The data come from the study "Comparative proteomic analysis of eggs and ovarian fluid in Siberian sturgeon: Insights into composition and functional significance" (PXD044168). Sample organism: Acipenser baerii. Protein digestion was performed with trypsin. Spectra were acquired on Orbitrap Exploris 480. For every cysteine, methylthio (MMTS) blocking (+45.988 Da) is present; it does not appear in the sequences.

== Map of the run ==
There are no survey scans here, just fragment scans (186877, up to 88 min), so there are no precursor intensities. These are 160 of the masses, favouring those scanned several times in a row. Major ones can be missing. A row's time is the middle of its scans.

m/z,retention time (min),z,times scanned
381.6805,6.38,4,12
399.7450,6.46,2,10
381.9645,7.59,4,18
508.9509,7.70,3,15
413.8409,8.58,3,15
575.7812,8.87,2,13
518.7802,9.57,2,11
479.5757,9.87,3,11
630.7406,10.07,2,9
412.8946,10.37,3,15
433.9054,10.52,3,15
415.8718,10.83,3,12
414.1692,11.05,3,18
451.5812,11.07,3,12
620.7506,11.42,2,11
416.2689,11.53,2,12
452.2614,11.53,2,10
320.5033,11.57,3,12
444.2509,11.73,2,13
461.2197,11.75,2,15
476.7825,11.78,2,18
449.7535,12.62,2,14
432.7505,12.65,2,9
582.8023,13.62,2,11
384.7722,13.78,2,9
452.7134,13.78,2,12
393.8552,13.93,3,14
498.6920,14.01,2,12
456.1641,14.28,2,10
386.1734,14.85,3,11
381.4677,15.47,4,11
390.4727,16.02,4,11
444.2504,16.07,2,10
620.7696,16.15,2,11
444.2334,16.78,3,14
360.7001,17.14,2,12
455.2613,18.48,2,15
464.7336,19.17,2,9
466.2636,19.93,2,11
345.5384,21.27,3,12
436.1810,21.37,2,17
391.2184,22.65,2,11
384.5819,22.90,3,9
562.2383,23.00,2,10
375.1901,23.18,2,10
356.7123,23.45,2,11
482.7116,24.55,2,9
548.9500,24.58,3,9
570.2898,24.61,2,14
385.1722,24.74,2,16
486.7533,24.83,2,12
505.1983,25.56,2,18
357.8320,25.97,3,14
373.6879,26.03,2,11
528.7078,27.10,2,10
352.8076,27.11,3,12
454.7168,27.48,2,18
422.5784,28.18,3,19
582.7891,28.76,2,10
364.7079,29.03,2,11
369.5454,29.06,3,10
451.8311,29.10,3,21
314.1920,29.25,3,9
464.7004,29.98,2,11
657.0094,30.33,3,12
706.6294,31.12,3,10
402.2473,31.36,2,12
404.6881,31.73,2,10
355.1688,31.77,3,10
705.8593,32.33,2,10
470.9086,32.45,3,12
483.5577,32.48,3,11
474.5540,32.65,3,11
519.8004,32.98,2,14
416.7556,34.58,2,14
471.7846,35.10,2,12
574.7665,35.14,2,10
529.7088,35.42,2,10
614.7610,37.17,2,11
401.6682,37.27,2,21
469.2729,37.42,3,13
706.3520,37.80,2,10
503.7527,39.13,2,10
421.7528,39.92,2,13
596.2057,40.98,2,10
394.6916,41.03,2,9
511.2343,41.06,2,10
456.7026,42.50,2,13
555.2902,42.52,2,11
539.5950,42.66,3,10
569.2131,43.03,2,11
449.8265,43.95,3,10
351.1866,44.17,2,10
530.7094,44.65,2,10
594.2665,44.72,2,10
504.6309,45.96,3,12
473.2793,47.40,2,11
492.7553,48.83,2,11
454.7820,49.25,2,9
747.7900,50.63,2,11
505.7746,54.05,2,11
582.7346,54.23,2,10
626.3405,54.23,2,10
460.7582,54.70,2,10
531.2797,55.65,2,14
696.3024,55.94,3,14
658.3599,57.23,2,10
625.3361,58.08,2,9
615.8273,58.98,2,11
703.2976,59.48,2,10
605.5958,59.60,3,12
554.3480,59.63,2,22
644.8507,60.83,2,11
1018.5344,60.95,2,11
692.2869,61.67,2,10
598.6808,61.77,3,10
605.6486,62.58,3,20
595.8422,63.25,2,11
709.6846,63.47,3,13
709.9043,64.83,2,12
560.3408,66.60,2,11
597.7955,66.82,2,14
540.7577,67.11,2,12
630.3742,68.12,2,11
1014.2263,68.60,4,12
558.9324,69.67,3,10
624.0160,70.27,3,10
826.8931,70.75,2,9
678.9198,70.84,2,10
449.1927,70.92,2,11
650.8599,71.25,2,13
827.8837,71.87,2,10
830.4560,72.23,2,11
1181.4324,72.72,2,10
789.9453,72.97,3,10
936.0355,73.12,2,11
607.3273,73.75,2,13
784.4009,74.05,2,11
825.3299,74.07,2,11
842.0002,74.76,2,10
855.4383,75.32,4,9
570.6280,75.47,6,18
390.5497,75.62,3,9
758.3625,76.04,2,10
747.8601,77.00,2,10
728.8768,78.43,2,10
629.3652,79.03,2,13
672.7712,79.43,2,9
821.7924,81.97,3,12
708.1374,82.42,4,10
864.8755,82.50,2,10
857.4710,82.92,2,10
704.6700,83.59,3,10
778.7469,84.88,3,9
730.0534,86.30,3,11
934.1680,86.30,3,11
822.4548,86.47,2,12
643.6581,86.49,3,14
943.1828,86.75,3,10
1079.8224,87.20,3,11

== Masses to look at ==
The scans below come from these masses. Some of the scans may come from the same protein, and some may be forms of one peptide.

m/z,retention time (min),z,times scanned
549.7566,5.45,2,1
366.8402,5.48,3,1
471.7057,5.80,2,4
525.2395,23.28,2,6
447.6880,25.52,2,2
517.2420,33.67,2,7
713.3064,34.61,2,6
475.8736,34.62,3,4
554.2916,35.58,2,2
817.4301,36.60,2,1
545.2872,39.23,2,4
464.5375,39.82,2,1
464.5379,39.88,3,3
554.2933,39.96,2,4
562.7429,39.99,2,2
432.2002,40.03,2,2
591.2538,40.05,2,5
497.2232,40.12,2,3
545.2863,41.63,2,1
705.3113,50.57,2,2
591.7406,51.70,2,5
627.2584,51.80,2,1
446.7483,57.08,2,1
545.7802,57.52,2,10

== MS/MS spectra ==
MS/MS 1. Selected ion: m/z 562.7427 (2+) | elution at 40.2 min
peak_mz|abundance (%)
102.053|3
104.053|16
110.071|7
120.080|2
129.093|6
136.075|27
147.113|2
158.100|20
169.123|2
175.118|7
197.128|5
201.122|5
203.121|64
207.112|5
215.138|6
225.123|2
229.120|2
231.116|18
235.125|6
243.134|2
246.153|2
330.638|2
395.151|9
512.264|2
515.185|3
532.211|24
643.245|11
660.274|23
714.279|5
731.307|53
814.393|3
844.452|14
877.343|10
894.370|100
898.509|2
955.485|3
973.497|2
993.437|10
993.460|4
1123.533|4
Rank 1: MVYAQHCAR
Certainty: high
From: Vitellogenin (EOD39_12989, A0A662YPP2, Acipenser ruthenus)
Ions assigned: [(104.053, "M immonium"), (110.071, "H immonium"), (136.075, "Y immonium"), (175.118, "y1"), (203.121, "a2"), (231.116, "b2"), (246.153, "y2"), (330.638, "y5 2+"), (395.151, "y3"), (515.185, "y4-NH3"), (532.211, "y4"), (643.245, "y5-NH3"), (660.274, "y5"), (714.279, "y6-NH3"), (731.307, "y6"), (877.343, "y7-NH3"), (894.370, "y7"), (993.437, "y8")]

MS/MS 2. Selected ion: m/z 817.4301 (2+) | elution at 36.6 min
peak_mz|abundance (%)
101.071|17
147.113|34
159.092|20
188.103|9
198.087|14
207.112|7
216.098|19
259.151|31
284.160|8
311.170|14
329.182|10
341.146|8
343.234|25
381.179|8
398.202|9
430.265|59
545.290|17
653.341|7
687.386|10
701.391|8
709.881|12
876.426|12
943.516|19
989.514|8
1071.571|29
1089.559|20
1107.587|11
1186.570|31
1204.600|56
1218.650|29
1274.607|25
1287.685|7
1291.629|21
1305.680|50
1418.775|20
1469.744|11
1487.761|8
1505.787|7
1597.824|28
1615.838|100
Rank 1: QSLSFQEIRN[+0.9840]SPVK
Certainty: high
From: Vitellogenin (EOD39_12989, A0A662YPP2, Acipenser ruthenus)
Ions assigned: [(101.071, "a1"), (147.113, "y1"), (188.103, "a2"), (198.087, "b2-H2O"), (216.098, "b2"), (284.160, "int(SPV)"), (311.170, "b3-H2O"), (329.182, "b3"), (343.234, "y3"), (398.202, "b4-H2O"), (430.265, "y4"), (545.290, "y5"), (653.341, "y11 2+"), (701.391, "y6"), (709.881, "y12 2+"), (943.516, "y8"), (1071.571, "y9"), (1089.559, "b9"), (1186.570, "b10-H2O"), (1204.600, "b10"), (1218.650, "y10"), (1274.607, "b11-NH3"), (1287.685, "y11-H2O"), (1291.629, "b11"), (1305.680, "y11"), (1418.775, "y12"), (1469.744, "b13-H2O"), (1487.761, "b13"), (1505.787, "y13")]

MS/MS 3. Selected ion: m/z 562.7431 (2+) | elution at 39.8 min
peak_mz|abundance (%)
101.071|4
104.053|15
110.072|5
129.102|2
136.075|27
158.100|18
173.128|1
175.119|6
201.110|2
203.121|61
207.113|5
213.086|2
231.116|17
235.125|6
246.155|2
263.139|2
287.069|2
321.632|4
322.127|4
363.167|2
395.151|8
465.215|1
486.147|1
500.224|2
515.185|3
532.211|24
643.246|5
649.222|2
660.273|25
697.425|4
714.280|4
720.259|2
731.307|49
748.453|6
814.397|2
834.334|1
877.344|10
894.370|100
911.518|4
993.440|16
Same precursor as scan 1 and at about the same time. Recurring here: scan 1's y1, y2, y3, y4, y5, y6, y7 and y8.
Rank 1: MVYAQHCAR
Certainty: high
From: Vitellogenin (EOD39_12989, A0A662YPP2, Acipenser ruthenus)
Ions assigned: [(101.071, "Q immonium"), (104.053, "M immonium"), (110.072, "H immonium"), (136.075, "Y immonium"), (175.119, "y1"), (203.121, "a2"), (231.116, "b2"), (246.155, "y2"), (263.139, "int(VY)"), (322.127, "y5-NH3 2+"), (363.167, "int(YAQ)"), (395.151, "y3"), (465.215, "b4"), (500.224, "int(YAQH)"), (515.185, "y4-NH3"), (532.211, "y4"), (643.246, "y5-NH3"), (660.273, "y5"), (714.280, "y6-NH3"), (731.307, "y6"), (877.344, "y7-NH3"), (894.370, "y7"), (993.440, "y8")]

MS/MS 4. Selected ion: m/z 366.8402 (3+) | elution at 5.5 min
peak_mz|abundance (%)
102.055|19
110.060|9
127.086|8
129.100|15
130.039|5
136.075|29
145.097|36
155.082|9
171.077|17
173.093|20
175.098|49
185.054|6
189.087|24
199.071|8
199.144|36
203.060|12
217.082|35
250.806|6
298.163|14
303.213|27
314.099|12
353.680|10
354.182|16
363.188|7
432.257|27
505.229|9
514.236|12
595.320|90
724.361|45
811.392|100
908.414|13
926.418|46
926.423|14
Rank 1: ATDSEYEKR
Certainty: high
From: Vitellogenin (EOD39_12989, A0A662YPP2, Acipenser ruthenus)
Ions assigned: [(102.055, "E immonium"), (136.075, "Y immonium"), (145.097, "a2"), (155.082, "b2-H2O"), (173.093, "b2"), (189.087, "int(TD-CO)"), (199.071, "int(TD-H2O)"), (217.082, "int(TD)"), (298.163, "y4 2+"), (303.213, "y2"), (353.680, "y5-H2O 2+"), (432.257, "y3"), (505.229, "y8-H2O 2+"), (514.236, "y8 2+"), (595.320, "y4"), (724.361, "y5"), (811.392, "y6"), (908.414, "y7-H2O"), (926.423, "y7")]

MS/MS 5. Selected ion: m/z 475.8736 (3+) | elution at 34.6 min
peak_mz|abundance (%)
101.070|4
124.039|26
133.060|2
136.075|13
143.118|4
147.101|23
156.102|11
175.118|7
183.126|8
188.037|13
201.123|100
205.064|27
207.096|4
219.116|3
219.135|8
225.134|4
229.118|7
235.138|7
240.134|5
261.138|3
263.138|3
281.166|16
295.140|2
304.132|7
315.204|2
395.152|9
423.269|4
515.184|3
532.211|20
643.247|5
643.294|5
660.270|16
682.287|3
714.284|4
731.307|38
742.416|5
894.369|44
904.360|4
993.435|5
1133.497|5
Compared with scan 3, this peptide measures about 301.13 Da heavier. The peaks in common include that scan's y1, y3, y4, y5, y6, y7 and y8.
Rank 1: DIGM[+15.9949]VYAQHCAR
Certainty: high
From: Vitellogenin (EOD39_12989, A0A662YPP2, Acipenser ruthenus)
Ions assigned: [(101.070, "Q immonium"), (136.075, "Y immonium"), (175.118, "y1"), (201.123, "a2"), (205.064, "int(GM[+15.9949])"), (229.118, "b2"), (263.138, "int(VY)"), (304.132, "int(GM[+15.9949]V)"), (395.152, "y3"), (515.184, "y4-NH3"), (532.211, "y4"), (643.247, "y5-NH3"), (660.270, "y5"), (714.284, "y6-NH3"), (731.307, "y6"), (894.369, "y7"), (993.435, "y8"), (1133.497, "y10-CH4SO")]

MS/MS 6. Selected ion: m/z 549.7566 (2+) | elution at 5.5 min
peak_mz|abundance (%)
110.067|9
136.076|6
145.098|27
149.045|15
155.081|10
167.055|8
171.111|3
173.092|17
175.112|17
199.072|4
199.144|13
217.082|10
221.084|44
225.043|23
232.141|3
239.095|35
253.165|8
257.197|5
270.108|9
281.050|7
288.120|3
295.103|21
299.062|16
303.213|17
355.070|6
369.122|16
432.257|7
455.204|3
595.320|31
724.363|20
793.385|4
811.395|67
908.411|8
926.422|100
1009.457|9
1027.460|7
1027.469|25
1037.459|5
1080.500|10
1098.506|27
The same neutral mass as scan 4, in a different charge state and at about the same time. Recurring here: scan 4's b2, y2, y3, y4, y5, y6 and y7.
Rank 1: ATDSEYEKR
Certainty: high
From: Vitellogenin (EOD39_12989, A0A662YPP2, Acipenser ruthenus)
Ions assigned: [(136.076, "Y immonium"), (145.098, "a2"), (155.081, "b2-H2O"), (173.092, "b2"), (199.072, "int(TD-H2O)"), (217.082, "int(TD)"), (270.108, "b3-H2O"), (288.120, "b3"), (303.213, "y2"), (432.257, "y3"), (455.204, "y7-NH3 2+"), (595.320, "y4"), (724.363, "y5"), (793.385, "y6-H2O"), (811.395, "y6"), (908.411, "y7-H2O"), (926.422, "y7"), (1009.457, "y8-H2O"), (1027.469, "y8"), (1098.506, "prec")]

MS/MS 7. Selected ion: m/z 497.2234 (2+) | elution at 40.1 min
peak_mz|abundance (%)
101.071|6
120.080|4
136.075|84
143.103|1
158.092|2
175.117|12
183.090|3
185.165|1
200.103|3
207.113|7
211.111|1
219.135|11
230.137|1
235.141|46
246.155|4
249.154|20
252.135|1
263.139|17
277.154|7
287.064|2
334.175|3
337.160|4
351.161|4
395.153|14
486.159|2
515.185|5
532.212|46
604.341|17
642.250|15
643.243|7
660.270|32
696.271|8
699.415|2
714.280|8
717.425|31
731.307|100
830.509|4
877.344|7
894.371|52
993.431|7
Against scan 1, this peptide measures about 131.04 Da lighter. Shared peaks include scan 1's y1, y2, y3, y4, y5, y6 and y7.
Rank 1: VYAQHCAR
Certainty: high
From: Vitellogenin (EOD39_12989, A0A662YPP2, Acipenser ruthenus)
Ions assigned: [(101.071, "Q immonium"), (136.075, "Y immonium"), (158.092, "y1-NH3"), (175.117, "y1"), (200.103, "int(AQ)"), (235.141, "a2"), (246.155, "y2"), (263.139, "b2"), (287.064, "int(HC)"), (334.175, "b3"), (337.160, "int(AQH)"), (395.153, "y3"), (486.159, "int(AQHC)"), (515.185, "y4-NH3"), (532.212, "y4"), (643.243, "y5-NH3"), (660.270, "y5"), (714.280, "y6-NH3"), (731.307, "y6"), (877.344, "y7-NH3"), (894.371, "y7")]

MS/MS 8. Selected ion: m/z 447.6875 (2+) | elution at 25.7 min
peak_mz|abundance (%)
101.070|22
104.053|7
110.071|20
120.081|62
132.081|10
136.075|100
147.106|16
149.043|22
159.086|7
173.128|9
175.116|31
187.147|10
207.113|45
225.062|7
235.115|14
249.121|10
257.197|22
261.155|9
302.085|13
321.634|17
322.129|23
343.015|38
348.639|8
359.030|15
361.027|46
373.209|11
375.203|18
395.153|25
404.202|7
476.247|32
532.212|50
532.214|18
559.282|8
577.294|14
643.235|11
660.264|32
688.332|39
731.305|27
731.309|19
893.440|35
Relative to scan 7, the neutral mass is about 99.07 Da lighter. The peaks in common include that scan's y1, y3, y4, y5 and y6.
Rank 1: YAQHCAR
Certainty: high
From: Vitellogenin (EOD39_12989, A0A662YPP2, Acipenser ruthenus)
Ions assigned: [(101.070, "Q immonium"), (110.071, "H immonium"), (136.075, "Y immonium"), (175.116, "y1"), (207.113, "a2"), (322.129, "y5-NH3 2+"), (395.153, "y3"), (532.212, "y4"), (660.264, "y5"), (731.309, "y6")]

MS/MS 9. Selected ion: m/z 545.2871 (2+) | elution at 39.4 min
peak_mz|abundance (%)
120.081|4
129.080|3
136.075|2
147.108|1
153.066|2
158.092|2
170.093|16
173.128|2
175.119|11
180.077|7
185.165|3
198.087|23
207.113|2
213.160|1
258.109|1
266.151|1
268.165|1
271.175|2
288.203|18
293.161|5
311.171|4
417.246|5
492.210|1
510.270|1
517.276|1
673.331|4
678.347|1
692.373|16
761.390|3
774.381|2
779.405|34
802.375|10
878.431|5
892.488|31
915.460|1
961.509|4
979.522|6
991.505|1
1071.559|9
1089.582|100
Rank 1: QS[-18.0106]LSFQEIR
Certainty: medium
From: Vitellogenin (EOD39_12989, A0A662YPP2, Acipenser ruthenus), if the peptide is right
Ions assigned: [(120.081, "F immonium"), (158.092, "y1-NH3"), (170.093, "a2"), (175.119, "y1"), (180.077, "b2-H2O"), (198.087, "b2"), (258.109, "int(QE)"), (271.175, "y2-NH3"), (288.203, "y2"), (293.161, "b3-H2O"), (311.171, "b3"), (417.246, "y3"), (492.210, "int(SFQE)"), (673.331, "b6"), (692.373, "y5"), (761.390, "y6-H2O"), (774.381, "a7"), (779.405, "y6"), (802.375, "b7"), (892.488, "y7"), (915.460, "b8"), (961.509, "y8")]

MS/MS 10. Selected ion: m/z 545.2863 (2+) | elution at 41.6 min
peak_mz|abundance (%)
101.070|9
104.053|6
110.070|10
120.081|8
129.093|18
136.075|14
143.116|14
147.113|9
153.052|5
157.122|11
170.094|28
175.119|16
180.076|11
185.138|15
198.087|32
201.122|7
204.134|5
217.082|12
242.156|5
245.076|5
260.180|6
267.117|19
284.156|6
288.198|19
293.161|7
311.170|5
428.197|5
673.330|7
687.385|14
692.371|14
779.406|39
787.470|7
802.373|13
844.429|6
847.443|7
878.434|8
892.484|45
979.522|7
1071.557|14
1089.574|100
Rank 1: QS[-18.0106]LSFQEIR
Certainty: medium
From: Vitellogenin (EOD39_12989, A0A662YPP2, Acipenser ruthenus), if the peptide is right
Ions assigned: [(101.070, "a1"), (120.081, "F immonium"), (170.094, "a2"), (175.119, "y1"), (180.076, "b2-H2O"), (198.087, "b2"), (201.122, "int(LS)"), (293.161, "b3-H2O"), (311.170, "b3"), (673.330, "b6"), (692.371, "y5"), (779.406, "y6"), (802.373, "b7"), (892.484, "y7"), (1089.574, "prec")]

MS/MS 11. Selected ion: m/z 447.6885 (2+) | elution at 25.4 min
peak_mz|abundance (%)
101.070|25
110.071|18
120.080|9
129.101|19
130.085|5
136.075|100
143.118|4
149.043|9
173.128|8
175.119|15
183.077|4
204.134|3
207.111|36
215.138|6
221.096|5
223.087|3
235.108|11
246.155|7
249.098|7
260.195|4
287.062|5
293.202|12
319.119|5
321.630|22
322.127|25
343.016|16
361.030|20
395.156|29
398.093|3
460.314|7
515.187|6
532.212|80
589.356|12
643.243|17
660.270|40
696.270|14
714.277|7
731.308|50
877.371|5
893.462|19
The same precursor as scan 8 and at about the same time. Recurring here: that scan's y1, y3, y4, y5 and y6.
Rank 1: YAQHCAR
Certainty: high
From: Vitellogenin (EOD39_12989, A0A662YPP2, Acipenser ruthenus)
Ions assigned: [(101.070, "Q immonium"), (110.071, "H immonium"), (136.075, "Y immonium"), (175.119, "y1"), (207.111, "a2"), (235.108, "b2"), (246.155, "y2"), (287.062, "int(HC)"), (322.127, "y5-NH3 2+"), (395.156, "y3"), (515.187, "y4-NH3"), (532.212, "y4"), (643.243, "y5-NH3"), (660.270, "y5"), (714.277, "y6-NH3"), (731.308, "y6")]

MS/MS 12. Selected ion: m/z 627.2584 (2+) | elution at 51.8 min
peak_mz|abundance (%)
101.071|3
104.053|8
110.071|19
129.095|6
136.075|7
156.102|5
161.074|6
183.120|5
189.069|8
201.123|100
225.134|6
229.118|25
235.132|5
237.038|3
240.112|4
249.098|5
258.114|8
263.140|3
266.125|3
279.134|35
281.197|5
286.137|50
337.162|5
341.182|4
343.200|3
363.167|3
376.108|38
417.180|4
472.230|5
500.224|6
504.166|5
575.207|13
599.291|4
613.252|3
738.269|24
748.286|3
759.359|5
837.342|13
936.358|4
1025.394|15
Rank 1: DIGMVYAQHCA
Certainty: high
From: Vitellogenin (EOD39_12989, A0A662YPP2, Acipenser ruthenus)
Ions assigned: [(101.071, "Q immonium"), (104.053, "M immonium"), (110.071, "H immonium"), (136.075, "Y immonium"), (161.074, "int(GM-CO)"), (189.069, "int(GM)"), (201.123, "a2"), (229.118, "b2"), (263.140, "int(VY)"), (266.125, "int(QH)"), (286.137, "b3"), (337.162, "int(AQH)"), (363.167, "int(YAQ)"), (376.108, "y3"), (417.180, "b4"), (500.224, "int(YAQH)"), (504.166, "y4"), (575.207, "y5"), (738.269, "y6"), (837.342, "y7"), (1025.394, "y9")]

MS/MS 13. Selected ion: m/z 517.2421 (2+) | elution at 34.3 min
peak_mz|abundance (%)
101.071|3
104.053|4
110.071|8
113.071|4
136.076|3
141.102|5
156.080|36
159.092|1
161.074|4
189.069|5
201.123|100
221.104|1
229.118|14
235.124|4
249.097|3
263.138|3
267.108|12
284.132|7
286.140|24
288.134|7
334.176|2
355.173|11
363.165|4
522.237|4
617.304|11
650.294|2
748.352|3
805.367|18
Against scan 12, this peptide measures about 220.03 Da lighter. The peaks in common include that scan's b2 and b3. Moved by the same mass: that scan's y4 to 284.132 (y2 here), y5 to 355.173 (y3 here), y7 to 617.304 (y5 here), y9 to 805.367 (y7 here).
Rank 1: DIGMVYAQH
Certainty: high
From: Vitellogenin (EOD39_12989, A0A662YPP2, Acipenser ruthenus)
Ions assigned: [(101.071, "Q immonium"), (104.053, "M immonium"), (110.071, "H immonium"), (136.076, "Y immonium"), (161.074, "int(GM-CO)"), (189.069, "int(GM)"), (201.123, "a2"), (229.118, "b2"), (263.138, "int(VY)"), (267.108, "y2-NH3"), (284.132, "y2"), (286.140, "b3"), (334.176, "int(VYA)"), (355.173, "y3"), (363.165, "int(YAQ)"), (617.304, "y5"), (748.352, "y6"), (805.367, "y7")]

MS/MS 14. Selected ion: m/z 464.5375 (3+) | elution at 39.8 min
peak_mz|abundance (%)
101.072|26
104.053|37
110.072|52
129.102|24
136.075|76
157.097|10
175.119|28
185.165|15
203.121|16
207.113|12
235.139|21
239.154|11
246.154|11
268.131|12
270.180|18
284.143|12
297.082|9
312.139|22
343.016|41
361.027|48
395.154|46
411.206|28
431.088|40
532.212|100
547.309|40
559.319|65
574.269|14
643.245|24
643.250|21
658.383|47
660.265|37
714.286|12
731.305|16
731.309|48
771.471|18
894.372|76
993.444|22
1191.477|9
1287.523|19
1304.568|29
Against scan 5, this peptide measures about 34.01 Da lighter. Shared peaks include scan 5's y1, y3, y4, y5, y6, y7 and y8.
Rank 1: D[-18.0106]IGMVYAQHCAR
Certainty: fairly high
From: Vitellogenin (EOD39_12989, A0A662YPP2, Acipenser ruthenus)
Ions assigned: [(101.072, "Q immonium"), (104.053, "M immonium"), (110.072, "H immonium"), (136.075, "Y immonium"), (175.119, "y1"), (246.154, "y2"), (268.131, "b3"), (395.154, "y3"), (532.212, "y4"), (643.245, "y5-NH3"), (660.265, "y5"), (714.286, "y6-NH3"), (731.309, "y6"), (894.372, "y7"), (993.444, "y8")]

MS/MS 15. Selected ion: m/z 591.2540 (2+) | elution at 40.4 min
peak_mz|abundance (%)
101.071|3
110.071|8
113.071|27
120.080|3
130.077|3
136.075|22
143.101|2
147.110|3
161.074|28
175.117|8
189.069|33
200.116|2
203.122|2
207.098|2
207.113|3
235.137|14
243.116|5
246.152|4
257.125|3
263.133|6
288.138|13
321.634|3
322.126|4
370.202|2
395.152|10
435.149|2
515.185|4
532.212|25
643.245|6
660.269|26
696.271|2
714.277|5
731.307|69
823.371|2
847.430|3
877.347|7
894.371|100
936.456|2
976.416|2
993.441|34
Relative to scan 3, this peptide measures about 57.02 Da heavier. Recurring here: scan 3's y1, y3, y4, y5, y6, y7 and y8. Shifted by that mass: that scan's b2 to 288.138 (b3 here).
Rank 1: GMVYAQHCAR
Certainty: high
From: Vitellogenin (EOD39_12989, A0A662YPP2, Acipenser ruthenus)
Ions assigned: [(101.071, "Q immonium"), (110.071, "H immonium"), (136.075, "Y immonium"), (161.074, "a2"), (175.117, "y1"), (189.069, "b2"), (288.138, "b3"), (322.126, "y5-NH3 2+"), (395.152, "y3"), (515.185, "y4-NH3"), (532.212, "y4"), (643.245, "y5-NH3"), (660.269, "y5"), (714.277, "y6-NH3"), (731.307, "y6"), (877.347, "y7-NH3"), (894.371, "y7"), (976.416, "y8-NH3"), (993.441, "y8")]

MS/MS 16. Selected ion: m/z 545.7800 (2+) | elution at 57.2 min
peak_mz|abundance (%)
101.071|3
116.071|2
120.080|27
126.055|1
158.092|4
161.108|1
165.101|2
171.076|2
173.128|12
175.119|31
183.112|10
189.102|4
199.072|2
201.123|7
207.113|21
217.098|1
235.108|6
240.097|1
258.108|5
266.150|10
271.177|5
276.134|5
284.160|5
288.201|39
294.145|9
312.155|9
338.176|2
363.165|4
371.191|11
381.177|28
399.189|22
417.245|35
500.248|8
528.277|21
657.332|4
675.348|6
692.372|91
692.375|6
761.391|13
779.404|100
Rank 1: [-17.0265]-QSLSFQEIR
Certainty: high
From: Vitellogenin (EOD39_12989, A0A662YPP2, Acipenser ruthenus)
Ions assigned: [(101.071, "Q immonium"), (120.080, "F immonium"), (158.092, "y1-NH3"), (171.076, "a2"), (173.128, "int(SL-CO)"), (175.119, "y1"), (183.112, "int(SL-H2O)"), (199.072, "b2"), (201.123, "int(SL)"), (207.113, "int(SF-CO)"), (217.098, "int(SF-H2O)"), (235.108, "int(SF)"), (240.097, "int(QE-H2O)"), (258.108, "int(QE)"), (271.177, "y2-NH3"), (276.134, "int(FQ)"), (284.160, "a3"), (288.201, "y2"), (294.145, "b3-H2O"), (312.155, "b3"), (338.176, "y5-NH3 2+"), (363.165, "int(SFQ)"), (371.191, "a4"), (381.177, "b4-H2O"), (399.189, "b4"), (417.245, "y3"), (528.277, "y4-NH3"), (675.348, "y5-NH3"), (692.372, "y5"), (761.391, "y6-H2O"), (779.404, "y6")]

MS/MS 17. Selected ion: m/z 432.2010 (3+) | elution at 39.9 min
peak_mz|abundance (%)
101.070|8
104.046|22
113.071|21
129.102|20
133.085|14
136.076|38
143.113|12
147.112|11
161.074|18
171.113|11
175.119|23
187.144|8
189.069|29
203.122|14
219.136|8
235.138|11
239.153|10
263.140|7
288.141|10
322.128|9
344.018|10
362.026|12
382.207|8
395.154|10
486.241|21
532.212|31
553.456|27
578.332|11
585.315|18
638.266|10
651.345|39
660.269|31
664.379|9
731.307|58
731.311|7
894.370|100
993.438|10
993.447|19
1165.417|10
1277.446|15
Relative to scan 15, the neutral mass is about 113.09 Da heavier. Recurring here: that scan's y1, y3, y4, y5, y6, y7 and y8.
Rank 1: IGMVYAQHCAR
Certainty: high
From: Vitellogenin (EOD39_12989, A0A662YPP2, Acipenser ruthenus)
Ions assigned: [(101.070, "Q immonium"), (136.076, "Y immonium"), (161.074, "int(GM-CO)"), (171.113, "b2"), (175.119, "y1"), (189.069, "int(GM)"), (263.140, "int(VY)"), (322.128, "y5-NH3 2+"), (395.154, "y3"), (532.212, "y4"), (660.269, "y5"), (731.307, "y6"), (894.370, "y7"), (993.438, "y8")]

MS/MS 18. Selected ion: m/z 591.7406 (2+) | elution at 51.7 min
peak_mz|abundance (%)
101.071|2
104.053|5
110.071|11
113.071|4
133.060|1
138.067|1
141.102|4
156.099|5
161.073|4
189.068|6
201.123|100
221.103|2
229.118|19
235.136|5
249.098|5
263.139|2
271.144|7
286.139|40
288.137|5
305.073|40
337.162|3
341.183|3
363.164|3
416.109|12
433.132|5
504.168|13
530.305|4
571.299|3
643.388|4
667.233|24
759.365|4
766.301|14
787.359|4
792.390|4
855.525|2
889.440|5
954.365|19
Relative to scan 12, this peptide measures about 71.04 Da lighter. Shared peaks include scan 12's b2 and b3. Shifted by that mass: that scan's y3 to 305.073 (y2 here), y4 to 433.132 (y3 here), y5 to 504.168 (y4 here), y6 to 667.233 (y5 here), y7 to 766.301 (y6 here).
Rank 1: DIGMVYAQHC
Certainty: high
From: Vitellogenin (EOD39_12989, A0A662YPP2, Acipenser ruthenus)
Ions assigned: [(101.071, "Q immonium"), (104.053, "M immonium"), (110.071, "H immonium"), (161.073, "int(GM-CO)"), (189.068, "int(GM)"), (201.123, "a2"), (229.118, "b2"), (263.139, "int(VY)"), (286.139, "b3"), (288.137, "int(GMV)"), (305.073, "y2"), (337.162, "int(AQH)"), (363.164, "int(YAQ)"), (416.109, "y3-NH3"), (433.132, "y3"), (504.168, "y4"), (667.233, "y5"), (766.301, "y6"), (954.365, "y8")]

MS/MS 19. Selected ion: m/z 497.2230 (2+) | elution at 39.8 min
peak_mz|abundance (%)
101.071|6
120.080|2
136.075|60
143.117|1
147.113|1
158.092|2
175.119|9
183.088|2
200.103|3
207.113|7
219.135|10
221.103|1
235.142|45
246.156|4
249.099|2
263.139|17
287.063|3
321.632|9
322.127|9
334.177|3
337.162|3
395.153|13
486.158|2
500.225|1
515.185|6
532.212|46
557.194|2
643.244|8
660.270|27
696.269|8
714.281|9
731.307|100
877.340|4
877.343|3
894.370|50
Same precursor as scan 7 and at about the same time. The peaks in common include that scan's b3, y1, y2, y3, y4, y5, y6 and y7.
Rank 1: VYAQHCAR
Certainty: high
From: Vitellogenin (EOD39_12989, A0A662YPP2, Acipenser ruthenus)
Ions assigned: [(101.071, "Q immonium"), (136.075, "Y immonium"), (158.092, "y1-NH3"), (175.119, "y1"), (200.103, "int(AQ)"), (235.142, "a2"), (246.156, "y2"), (263.139, "b2"), (287.063, "int(HC)"), (322.127, "y5-NH3 2+"), (334.177, "b3"), (337.162, "int(AQH)"), (395.153, "y3"), (486.158, "int(AQHC)"), (500.225, "int(YAQH)"), (515.185, "y4-NH3"), (532.212, "y4"), (643.244, "y5-NH3"), (660.270, "y5"), (714.281, "y6-NH3"), (731.307, "y6"), (877.343, "y7-NH3"), (894.370, "y7")]

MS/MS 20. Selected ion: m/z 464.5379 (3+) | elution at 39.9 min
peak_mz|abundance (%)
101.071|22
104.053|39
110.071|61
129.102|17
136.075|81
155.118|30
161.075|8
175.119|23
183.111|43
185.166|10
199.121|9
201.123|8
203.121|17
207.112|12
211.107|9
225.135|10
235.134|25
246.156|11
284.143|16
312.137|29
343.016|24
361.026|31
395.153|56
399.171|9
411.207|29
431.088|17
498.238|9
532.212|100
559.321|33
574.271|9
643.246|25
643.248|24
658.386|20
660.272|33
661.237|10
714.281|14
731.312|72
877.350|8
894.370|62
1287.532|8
Same precursor as scan 14 and at about the same time. The peaks in common include that scan's y1, y2, y3, y4, y5, y6 and y7.
Rank 1: D[-18.0106]IGMVYAQHCAR
Certainty: fairly high
From: Vitellogenin (EOD39_12989, A0A662YPP2, Acipenser ruthenus)
Ions assigned: [(101.071, "Q immonium"), (104.053, "M immonium"), (110.071, "H immonium"), (136.075, "Y immonium"), (175.119, "y1"), (183.111, "a2"), (211.107, "b2"), (246.156, "y2"), (395.153, "y3"), (399.171, "b4"), (498.238, "b5"), (532.212, "y4"), (643.246, "y5-NH3"), (660.272, "y5"), (714.281, "y6-NH3"), (731.312, "y6"), (877.350, "y7-NH3"), (894.370, "y7")]

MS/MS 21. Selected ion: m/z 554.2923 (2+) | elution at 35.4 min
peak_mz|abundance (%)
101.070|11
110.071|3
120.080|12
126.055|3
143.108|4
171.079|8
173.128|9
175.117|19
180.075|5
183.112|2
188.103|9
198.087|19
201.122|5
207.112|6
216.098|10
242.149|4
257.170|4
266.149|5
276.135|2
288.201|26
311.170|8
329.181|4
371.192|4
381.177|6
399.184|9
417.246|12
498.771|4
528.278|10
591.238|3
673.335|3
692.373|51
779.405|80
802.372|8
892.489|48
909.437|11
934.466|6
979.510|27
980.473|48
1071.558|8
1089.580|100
Compared with scan 16, this peptide measures about 17.02 Da heavier. Shared peaks include scan 16's y1, y2, y3, y5 and y6. Shifted by that mass: scan 16's b2 to 216.098, b3 to 329.181.
Rank 1: QSLSFQEIR
Certainty: high
From: Vitellogenin (EOD39_12989, A0A662YPP2, Acipenser ruthenus)
Ions assigned: [(101.070, "a1"), (120.080, "F immonium"), (173.128, "int(SL-CO)"), (175.117, "y1"), (183.112, "int(SL-H2O)"), (188.103, "a2"), (198.087, "b2-H2O"), (201.122, "int(SL)"), (216.098, "b2"), (276.135, "int(FQ)"), (288.201, "y2"), (311.170, "b3-H2O"), (329.181, "b3"), (371.192, "int(QEI)"), (399.184, "b4-NH3"), (417.246, "y3"), (528.278, "y4-NH3"), (673.335, "b6-H2O"), (692.373, "y5"), (779.405, "y6"), (802.372, "b7-H2O"), (892.489, "y7")]

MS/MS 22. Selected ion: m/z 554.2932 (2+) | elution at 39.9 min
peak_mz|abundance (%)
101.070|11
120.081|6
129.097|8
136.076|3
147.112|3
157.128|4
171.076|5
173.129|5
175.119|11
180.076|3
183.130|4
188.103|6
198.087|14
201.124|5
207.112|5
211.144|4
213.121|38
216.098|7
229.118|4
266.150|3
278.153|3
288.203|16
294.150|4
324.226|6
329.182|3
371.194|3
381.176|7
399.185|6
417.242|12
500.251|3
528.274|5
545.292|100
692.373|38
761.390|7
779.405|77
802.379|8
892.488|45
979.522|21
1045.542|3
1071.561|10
Same precursor as scan 21, but 5 min later. Shared peaks include scan 21's b2, b3, y1, y2, y3, y5, y6 and y7.
Rank 1: QSLSFQEIR
Certainty: high
From: Vitellogenin (EOD39_12989, A0A662YPP2, Acipenser ruthenus)
Ions assigned: [(101.070, "a1"), (120.081, "F immonium"), (173.129, "int(SL-CO)"), (175.119, "y1"), (188.103, "a2"), (198.087, "b2-H2O"), (201.124, "int(SL)"), (216.098, "b2"), (288.203, "y2"), (329.182, "b3"), (371.194, "int(QEI)"), (399.185, "b4-NH3"), (417.242, "y3"), (528.274, "y4-NH3"), (545.292, "prec-H2O 2+"), (692.373, "y5"), (761.390, "y6-H2O"), (779.405, "y6"), (802.379, "b7-H2O"), (892.488, "y7"), (979.522, "y8")]

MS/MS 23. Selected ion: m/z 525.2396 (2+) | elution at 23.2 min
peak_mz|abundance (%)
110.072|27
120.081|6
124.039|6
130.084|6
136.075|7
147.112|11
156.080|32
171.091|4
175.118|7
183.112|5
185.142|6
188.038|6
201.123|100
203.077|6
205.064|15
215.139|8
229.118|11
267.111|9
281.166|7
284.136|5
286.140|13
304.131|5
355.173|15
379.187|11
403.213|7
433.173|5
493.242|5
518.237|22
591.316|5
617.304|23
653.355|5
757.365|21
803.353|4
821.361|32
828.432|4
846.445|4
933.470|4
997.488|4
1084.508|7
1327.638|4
Compared with scan 13, the neutral mass is about 15.99 Da heavier. Recurring here: scan 13's b2, b3, y2, y3 and y5. Moved by the same mass: scan 13's y7 to 821.361.
Rank 1: DIGM[+15.9949]VYAQH
Certainty: high
From: Vitellogenin (EOD39_12989, A0A662YPP2, Acipenser ruthenus)
Ions assigned: [(110.072, "H immonium"), (136.075, "Y immonium"), (201.123, "a2"), (205.064, "int(GM[+15.9949])"), (229.118, "b2"), (267.111, "y2-NH3"), (284.136, "y2"), (286.140, "b3"), (304.131, "int(GM[+15.9949]V)"), (355.173, "y3"), (433.173, "b4"), (493.242, "prec-CH4SO 2+"), (518.237, "y4"), (617.304, "y5"), (757.365, "y7-CH4SO"), (821.361, "y7")]

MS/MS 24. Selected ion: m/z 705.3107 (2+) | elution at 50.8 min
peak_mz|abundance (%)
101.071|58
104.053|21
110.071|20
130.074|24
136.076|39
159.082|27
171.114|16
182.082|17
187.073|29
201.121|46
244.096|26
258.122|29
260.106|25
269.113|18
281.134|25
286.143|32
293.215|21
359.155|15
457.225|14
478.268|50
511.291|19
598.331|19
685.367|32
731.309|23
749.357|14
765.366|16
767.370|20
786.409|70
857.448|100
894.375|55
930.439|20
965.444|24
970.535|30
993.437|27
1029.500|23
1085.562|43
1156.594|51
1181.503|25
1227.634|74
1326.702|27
Compared with scan 5, the neutral mass is about 15.99 Da lighter. Recurring here: that scan's y6, y7 and y8.
Rank 1: DIGMVYAQHCAR
Certainty: fairly high
From: Vitellogenin (EOD39_12989, A0A662YPP2, Acipenser ruthenus)
Ions assigned: [(101.071, "Q immonium"), (104.053, "M immonium"), (110.071, "H immonium"), (136.076, "Y immonium"), (201.121, "a2"), (286.143, "b3"), (731.309, "y6"), (894.375, "y7"), (993.437, "y8"), (1181.503, "y10")]
Likely interfering peptide: ADQDTMQVAADIATSSHVQK, charge 3, m/z 706.00; its peaks: b2 187.073, y5 598.331, y6 685.367, y7 786.409, y8 857.448, y9 970.535, y10 1085.562, y11 1156.594, y12 1227.634, y13 1326.702

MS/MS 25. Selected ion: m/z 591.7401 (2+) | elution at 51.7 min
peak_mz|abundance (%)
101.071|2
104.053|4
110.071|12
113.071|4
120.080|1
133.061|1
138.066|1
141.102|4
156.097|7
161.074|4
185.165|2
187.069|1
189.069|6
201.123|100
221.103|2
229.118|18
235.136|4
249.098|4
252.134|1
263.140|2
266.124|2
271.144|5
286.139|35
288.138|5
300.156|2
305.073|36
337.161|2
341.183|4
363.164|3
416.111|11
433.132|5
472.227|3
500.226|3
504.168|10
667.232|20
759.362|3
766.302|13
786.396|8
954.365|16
Same precursor as scan 18 and at about the same time. Recurring here: scan 18's b2, b3, y2, y3, y4, y5, y6 and y8.
Rank 1: DIGMVYAQHC
Certainty: high
From: Vitellogenin (EOD39_12989, A0A662YPP2, Acipenser ruthenus)
Ions assigned: [(101.071, "Q immonium"), (104.053, "M immonium"), (110.071, "H immonium"), (161.074, "int(GM-CO)"), (189.069, "int(GM)"), (201.123, "a2"), (229.118, "b2"), (263.140, "int(VY)"), (266.124, "int(QH)"), (286.139, "b3"), (288.138, "int(GMV)"), (305.073, "y2"), (337.161, "int(AQH)"), (363.164, "int(YAQ)"), (433.132, "y3"), (500.226, "int(YAQH)"), (504.168, "y4"), (667.232, "y5"), (766.302, "y6"), (954.365, "y8")]

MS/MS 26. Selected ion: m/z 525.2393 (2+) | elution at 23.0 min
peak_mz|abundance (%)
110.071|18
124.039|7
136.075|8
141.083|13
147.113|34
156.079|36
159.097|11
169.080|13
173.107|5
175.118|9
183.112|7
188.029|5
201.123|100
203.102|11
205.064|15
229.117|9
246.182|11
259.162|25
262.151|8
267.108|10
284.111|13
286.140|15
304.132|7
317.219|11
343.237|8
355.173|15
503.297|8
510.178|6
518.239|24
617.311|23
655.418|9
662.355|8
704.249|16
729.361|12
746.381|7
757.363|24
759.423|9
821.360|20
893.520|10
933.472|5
Same precursor as scan 23 and at about the same time. Recurring here: that scan's b2, b3, y3, y4, y5 and y7.
Rank 1: DIGM[+15.9949]VYAQH
Certainty: high
From: Vitellogenin (EOD39_12989, A0A662YPP2, Acipenser ruthenus)
Ions assigned: [(110.071, "H immonium"), (136.075, "Y immonium"), (156.079, "y1"), (201.123, "a2"), (205.064, "int(GM[+15.9949])"), (229.117, "b2"), (267.108, "y2-NH3"), (286.140, "b3"), (304.132, "int(GM[+15.9949]V)"), (355.173, "y3"), (518.239, "y4"), (617.311, "y5"), (757.363, "y7-CH4SO"), (821.360, "y7")]

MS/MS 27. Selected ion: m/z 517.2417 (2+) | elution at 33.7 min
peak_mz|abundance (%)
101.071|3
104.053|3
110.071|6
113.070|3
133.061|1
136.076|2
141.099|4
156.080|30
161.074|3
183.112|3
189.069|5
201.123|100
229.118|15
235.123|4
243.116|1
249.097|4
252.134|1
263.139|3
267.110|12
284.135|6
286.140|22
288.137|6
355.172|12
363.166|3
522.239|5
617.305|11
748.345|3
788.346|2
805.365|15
The same precursor as scan 13. Recurring here: that scan's b2, b3, y2, y3, y5, y6 and y7.
Rank 1: DIGMVYAQH
Certainty: high
From: Vitellogenin (EOD39_12989, A0A662YPP2, Acipenser ruthenus)
Ions assigned: [(101.071, "Q immonium"), (104.053, "M immonium"), (110.071, "H immonium"), (136.076, "Y immonium"), (161.074, "int(GM-CO)"), (189.069, "int(GM)"), (201.123, "a2"), (229.118, "b2"), (263.139, "int(VY)"), (267.110, "y2-NH3"), (284.135, "y2"), (286.140, "b3"), (288.137, "int(GMV)"), (355.172, "y3"), (363.166, "int(YAQ)"), (617.305, "y5"), (748.345, "y6"), (788.346, "y7-NH3"), (805.365, "y7")]

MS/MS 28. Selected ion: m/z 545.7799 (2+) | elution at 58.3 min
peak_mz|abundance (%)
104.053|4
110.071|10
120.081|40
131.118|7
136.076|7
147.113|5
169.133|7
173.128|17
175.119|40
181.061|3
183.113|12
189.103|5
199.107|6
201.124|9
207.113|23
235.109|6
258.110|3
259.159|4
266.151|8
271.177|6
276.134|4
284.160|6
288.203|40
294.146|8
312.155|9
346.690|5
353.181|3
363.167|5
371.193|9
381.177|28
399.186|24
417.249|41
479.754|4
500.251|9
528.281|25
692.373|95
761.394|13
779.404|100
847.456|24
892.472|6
The same precursor as scan 16. The peaks in common include that scan's b3, b4, y1, y2, y3, y5 and y6.
Rank 1: [-17.0265]-QSLSFQEIR
Certainty: high
From: Vitellogenin (EOD39_12989, A0A662YPP2, Acipenser ruthenus)
Ions assigned: [(120.081, "F immonium"), (173.128, "int(SL-CO)"), (175.119, "y1"), (181.061, "b2-H2O"), (183.113, "int(SL-H2O)"), (201.124, "int(SL)"), (207.113, "int(SF-CO)"), (235.109, "int(SF)"), (258.110, "int(QE)"), (271.177, "y2-NH3"), (276.134, "int(FQ)"), (284.160, "a3"), (288.203, "y2"), (294.146, "b3-H2O"), (312.155, "b3"), (346.690, "y5 2+"), (363.167, "int(SFQ)"), (371.193, "a4"), (381.177, "b4-H2O"), (399.186, "b4"), (417.249, "y3"), (528.281, "y4-NH3"), (692.373, "y5"), (761.394, "y6-H2O"), (779.404, "y6")]

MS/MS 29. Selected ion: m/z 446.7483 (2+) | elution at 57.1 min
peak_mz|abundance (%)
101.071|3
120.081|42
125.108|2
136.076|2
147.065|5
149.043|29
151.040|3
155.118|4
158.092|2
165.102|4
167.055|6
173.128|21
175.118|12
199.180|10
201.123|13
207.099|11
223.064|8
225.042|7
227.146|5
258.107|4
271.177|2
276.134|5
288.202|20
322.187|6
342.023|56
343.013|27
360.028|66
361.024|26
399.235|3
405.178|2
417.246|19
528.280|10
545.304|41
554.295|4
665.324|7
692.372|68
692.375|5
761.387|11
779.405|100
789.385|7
Against scan 21, the neutral mass is about 215.09 Da lighter. The peaks in common include that scan's y1, y2, y3, y5 and y6.
Rank 1: LSFQEIR
Certainty: high
From: Vitellogenin (EOD39_12989, A0A662YPP2, Acipenser ruthenus)
Ions assigned: [(101.071, "Q immonium"), (120.081, "F immonium"), (158.092, "y1-NH3"), (173.128, "a2"), (175.118, "y1"), (201.123, "b2"), (258.107, "int(QE)"), (271.177, "y2-NH3"), (276.134, "int(FQ)"), (288.202, "y2"), (399.235, "y3-H2O"), (405.178, "int(FQE)"), (417.246, "y3"), (528.280, "y4-NH3"), (545.304, "y4"), (692.372, "y5"), (761.387, "y6-H2O"), (779.405, "y6")]

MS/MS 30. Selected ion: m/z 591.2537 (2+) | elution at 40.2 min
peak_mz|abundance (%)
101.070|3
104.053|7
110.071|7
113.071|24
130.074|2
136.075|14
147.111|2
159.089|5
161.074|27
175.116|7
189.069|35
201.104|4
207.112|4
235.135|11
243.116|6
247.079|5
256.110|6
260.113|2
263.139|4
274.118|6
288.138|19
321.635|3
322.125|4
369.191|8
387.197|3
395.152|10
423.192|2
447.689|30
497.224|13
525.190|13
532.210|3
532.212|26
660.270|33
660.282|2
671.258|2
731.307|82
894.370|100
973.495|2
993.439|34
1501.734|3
The same precursor as scan 15 and at about the same time. Shared peaks include that scan's b3, y1, y3, y4, y5, y6, y7 and y8.
Rank 1: GMVYAQHCAR
Certainty: high
From: Vitellogenin (EOD39_12989, A0A662YPP2, Acipenser ruthenus)
Ions assigned: [(101.070, "Q immonium"), (104.053, "M immonium"), (110.071, "H immonium"), (136.075, "Y immonium"), (161.074, "a2"), (175.116, "y1"), (189.069, "b2"), (263.139, "int(VY)"), (288.138, "b3"), (322.125, "y5-NH3 2+"), (395.152, "y3"), (447.689, "y7 2+"), (497.224, "y8 2+"), (532.212, "y4"), (660.270, "y5"), (731.307, "y6"), (894.370, "y7"), (993.439, "y8")]

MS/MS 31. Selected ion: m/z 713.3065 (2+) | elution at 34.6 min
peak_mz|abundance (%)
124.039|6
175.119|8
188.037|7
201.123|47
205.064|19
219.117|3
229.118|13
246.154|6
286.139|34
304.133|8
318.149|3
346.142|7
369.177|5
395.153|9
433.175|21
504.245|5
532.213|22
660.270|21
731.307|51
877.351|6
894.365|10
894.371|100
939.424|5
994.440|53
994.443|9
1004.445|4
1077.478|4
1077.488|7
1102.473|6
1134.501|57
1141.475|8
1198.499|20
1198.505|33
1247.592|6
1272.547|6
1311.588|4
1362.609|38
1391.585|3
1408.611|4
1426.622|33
The same neutral mass as scan 5, in a different charge state and at about the same time. The peaks in common include that scan's b2, y1, y3, y4, y5, y6 and y7.
Rank 1: DIGM[+15.9949]VYAQHCAR
Certainty: high
From: Vitellogenin (EOD39_12989, A0A662YPP2, Acipenser ruthenus)
Ions assigned: [(175.119, "y1"), (201.123, "a2"), (205.064, "int(GM[+15.9949])"), (229.118, "b2"), (246.154, "y2"), (286.139, "b3"), (304.133, "int(GM[+15.9949]V)"), (318.149, "int(IGM[+15.9949])"), (369.177, "b4-CH4SO"), (395.153, "y3"), (433.175, "b4"), (532.213, "y4"), (660.270, "y5"), (731.307, "y6"), (877.351, "y7-NH3"), (894.371, "y7")]

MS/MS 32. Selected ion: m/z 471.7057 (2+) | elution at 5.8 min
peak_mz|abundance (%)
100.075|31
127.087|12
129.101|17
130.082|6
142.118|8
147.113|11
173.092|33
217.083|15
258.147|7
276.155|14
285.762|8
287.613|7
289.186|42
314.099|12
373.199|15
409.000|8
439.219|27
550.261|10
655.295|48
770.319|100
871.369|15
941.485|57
Against scan 6, the neutral mass is about 156.10 Da lighter. Shared peaks include that scan's b2. Moved by the same mass: that scan's y2 to 147.113 (y1 here), y3 to 276.155 (y2 here), y4 to 439.219 (y3 here), y6 to 655.295 (y5 here), y7 to 770.319 (y6 here).
Rank 1: ATDSEYEK
Certainty: high
From: Vitellogenin (EOD39_12989, A0A662YPP2, Acipenser ruthenus)
Ions assigned: [(129.101, "y1-H2O"), (147.113, "y1"), (173.092, "b2"), (217.083, "int(TD)"), (258.147, "y2-H2O"), (276.155, "y2"), (439.219, "y3"), (655.295, "y5"), (770.319, "y6"), (871.369, "y7")]

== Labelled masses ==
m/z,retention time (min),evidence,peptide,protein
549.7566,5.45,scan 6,ATDSEYEKR,Vitellogenin (A0A662YPP2)
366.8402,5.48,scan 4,ATDSEYEKR,Vitellogenin (A0A662YPP2)
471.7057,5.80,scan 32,ATDSEYEK,Vitellogenin (A0A662YPP2)
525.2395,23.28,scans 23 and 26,DIGM[+15.9949]VYAQH,Vitellogenin (A0A662YPP2)
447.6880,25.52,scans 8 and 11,YAQHCAR,Vitellogenin (A0A662YPP2)
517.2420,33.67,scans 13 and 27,DIGMVYAQH,Vitellogenin (A0A662YPP2)
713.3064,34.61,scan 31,DIGM[+15.9949]VYAQHCAR,Vitellogenin (A0A662YPP2)
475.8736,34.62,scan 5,DIGM[+15.9949]VYAQHCAR,Vitellogenin (A0A662YPP2)
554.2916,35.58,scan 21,QSLSFQEIR,Vitellogenin (A0A662YPP2)
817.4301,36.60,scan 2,QSLSFQEIRN[+0.9840]SPVK,Vitellogenin (A0A662YPP2)
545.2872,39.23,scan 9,QS[-18.0106]LSFQEIR (uncertain),"Vitellogenin (A0A662YPP2), if the peptide is right"
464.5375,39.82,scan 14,D[-18.0106]IGMVYAQHCAR,Vitellogenin (A0A662YPP2)
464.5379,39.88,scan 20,D[-18.0106]IGMVYAQHCAR,Vitellogenin (A0A662YPP2)
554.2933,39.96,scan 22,QSLSFQEIR,Vitellogenin (A0A662YPP2)
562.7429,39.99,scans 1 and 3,MVYAQHCAR,Vitellogenin (A0A662YPP2)
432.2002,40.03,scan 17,IGMVYAQHCAR,Vitellogenin (A0A662YPP2)
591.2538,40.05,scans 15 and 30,GMVYAQHCAR,Vitellogenin (A0A662YPP2)
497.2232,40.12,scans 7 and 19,VYAQHCAR,Vitellogenin (A0A662YPP2)
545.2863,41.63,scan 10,QS[-18.0106]LSFQEIR (uncertain),"Vitellogenin (A0A662YPP2), if the peptide is right"
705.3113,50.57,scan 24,DIGMVYAQHCAR,Vitellogenin (A0A662YPP2)
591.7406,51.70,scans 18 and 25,DIGMVYAQHC,Vitellogenin (A0A662YPP2)
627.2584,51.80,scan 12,DIGMVYAQHCA,Vitellogenin (A0A662YPP2)
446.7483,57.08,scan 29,LSFQEIR,Vitellogenin (A0A662YPP2)
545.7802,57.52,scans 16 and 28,[-17.0265]-QSLSFQEIR,Vitellogenin (A0A662YPP2)

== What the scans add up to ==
- Scans 1, 2, 3, 4, 5, 6, 7, 8, 11, 12, 13, 14, 15, 16, 17, 18, 19, 20, 21, 22, 23, 24, 25, 26, 27, 28, 29, 30, 31 and 32: 14 peptides of Vitellogenin (EOD39_12989, A0A662YPP2, Acipenser ruthenus). These scans cover residues 191-202 and 256-278 of its 1635 residues. Scans 9 and 10 may belong here too.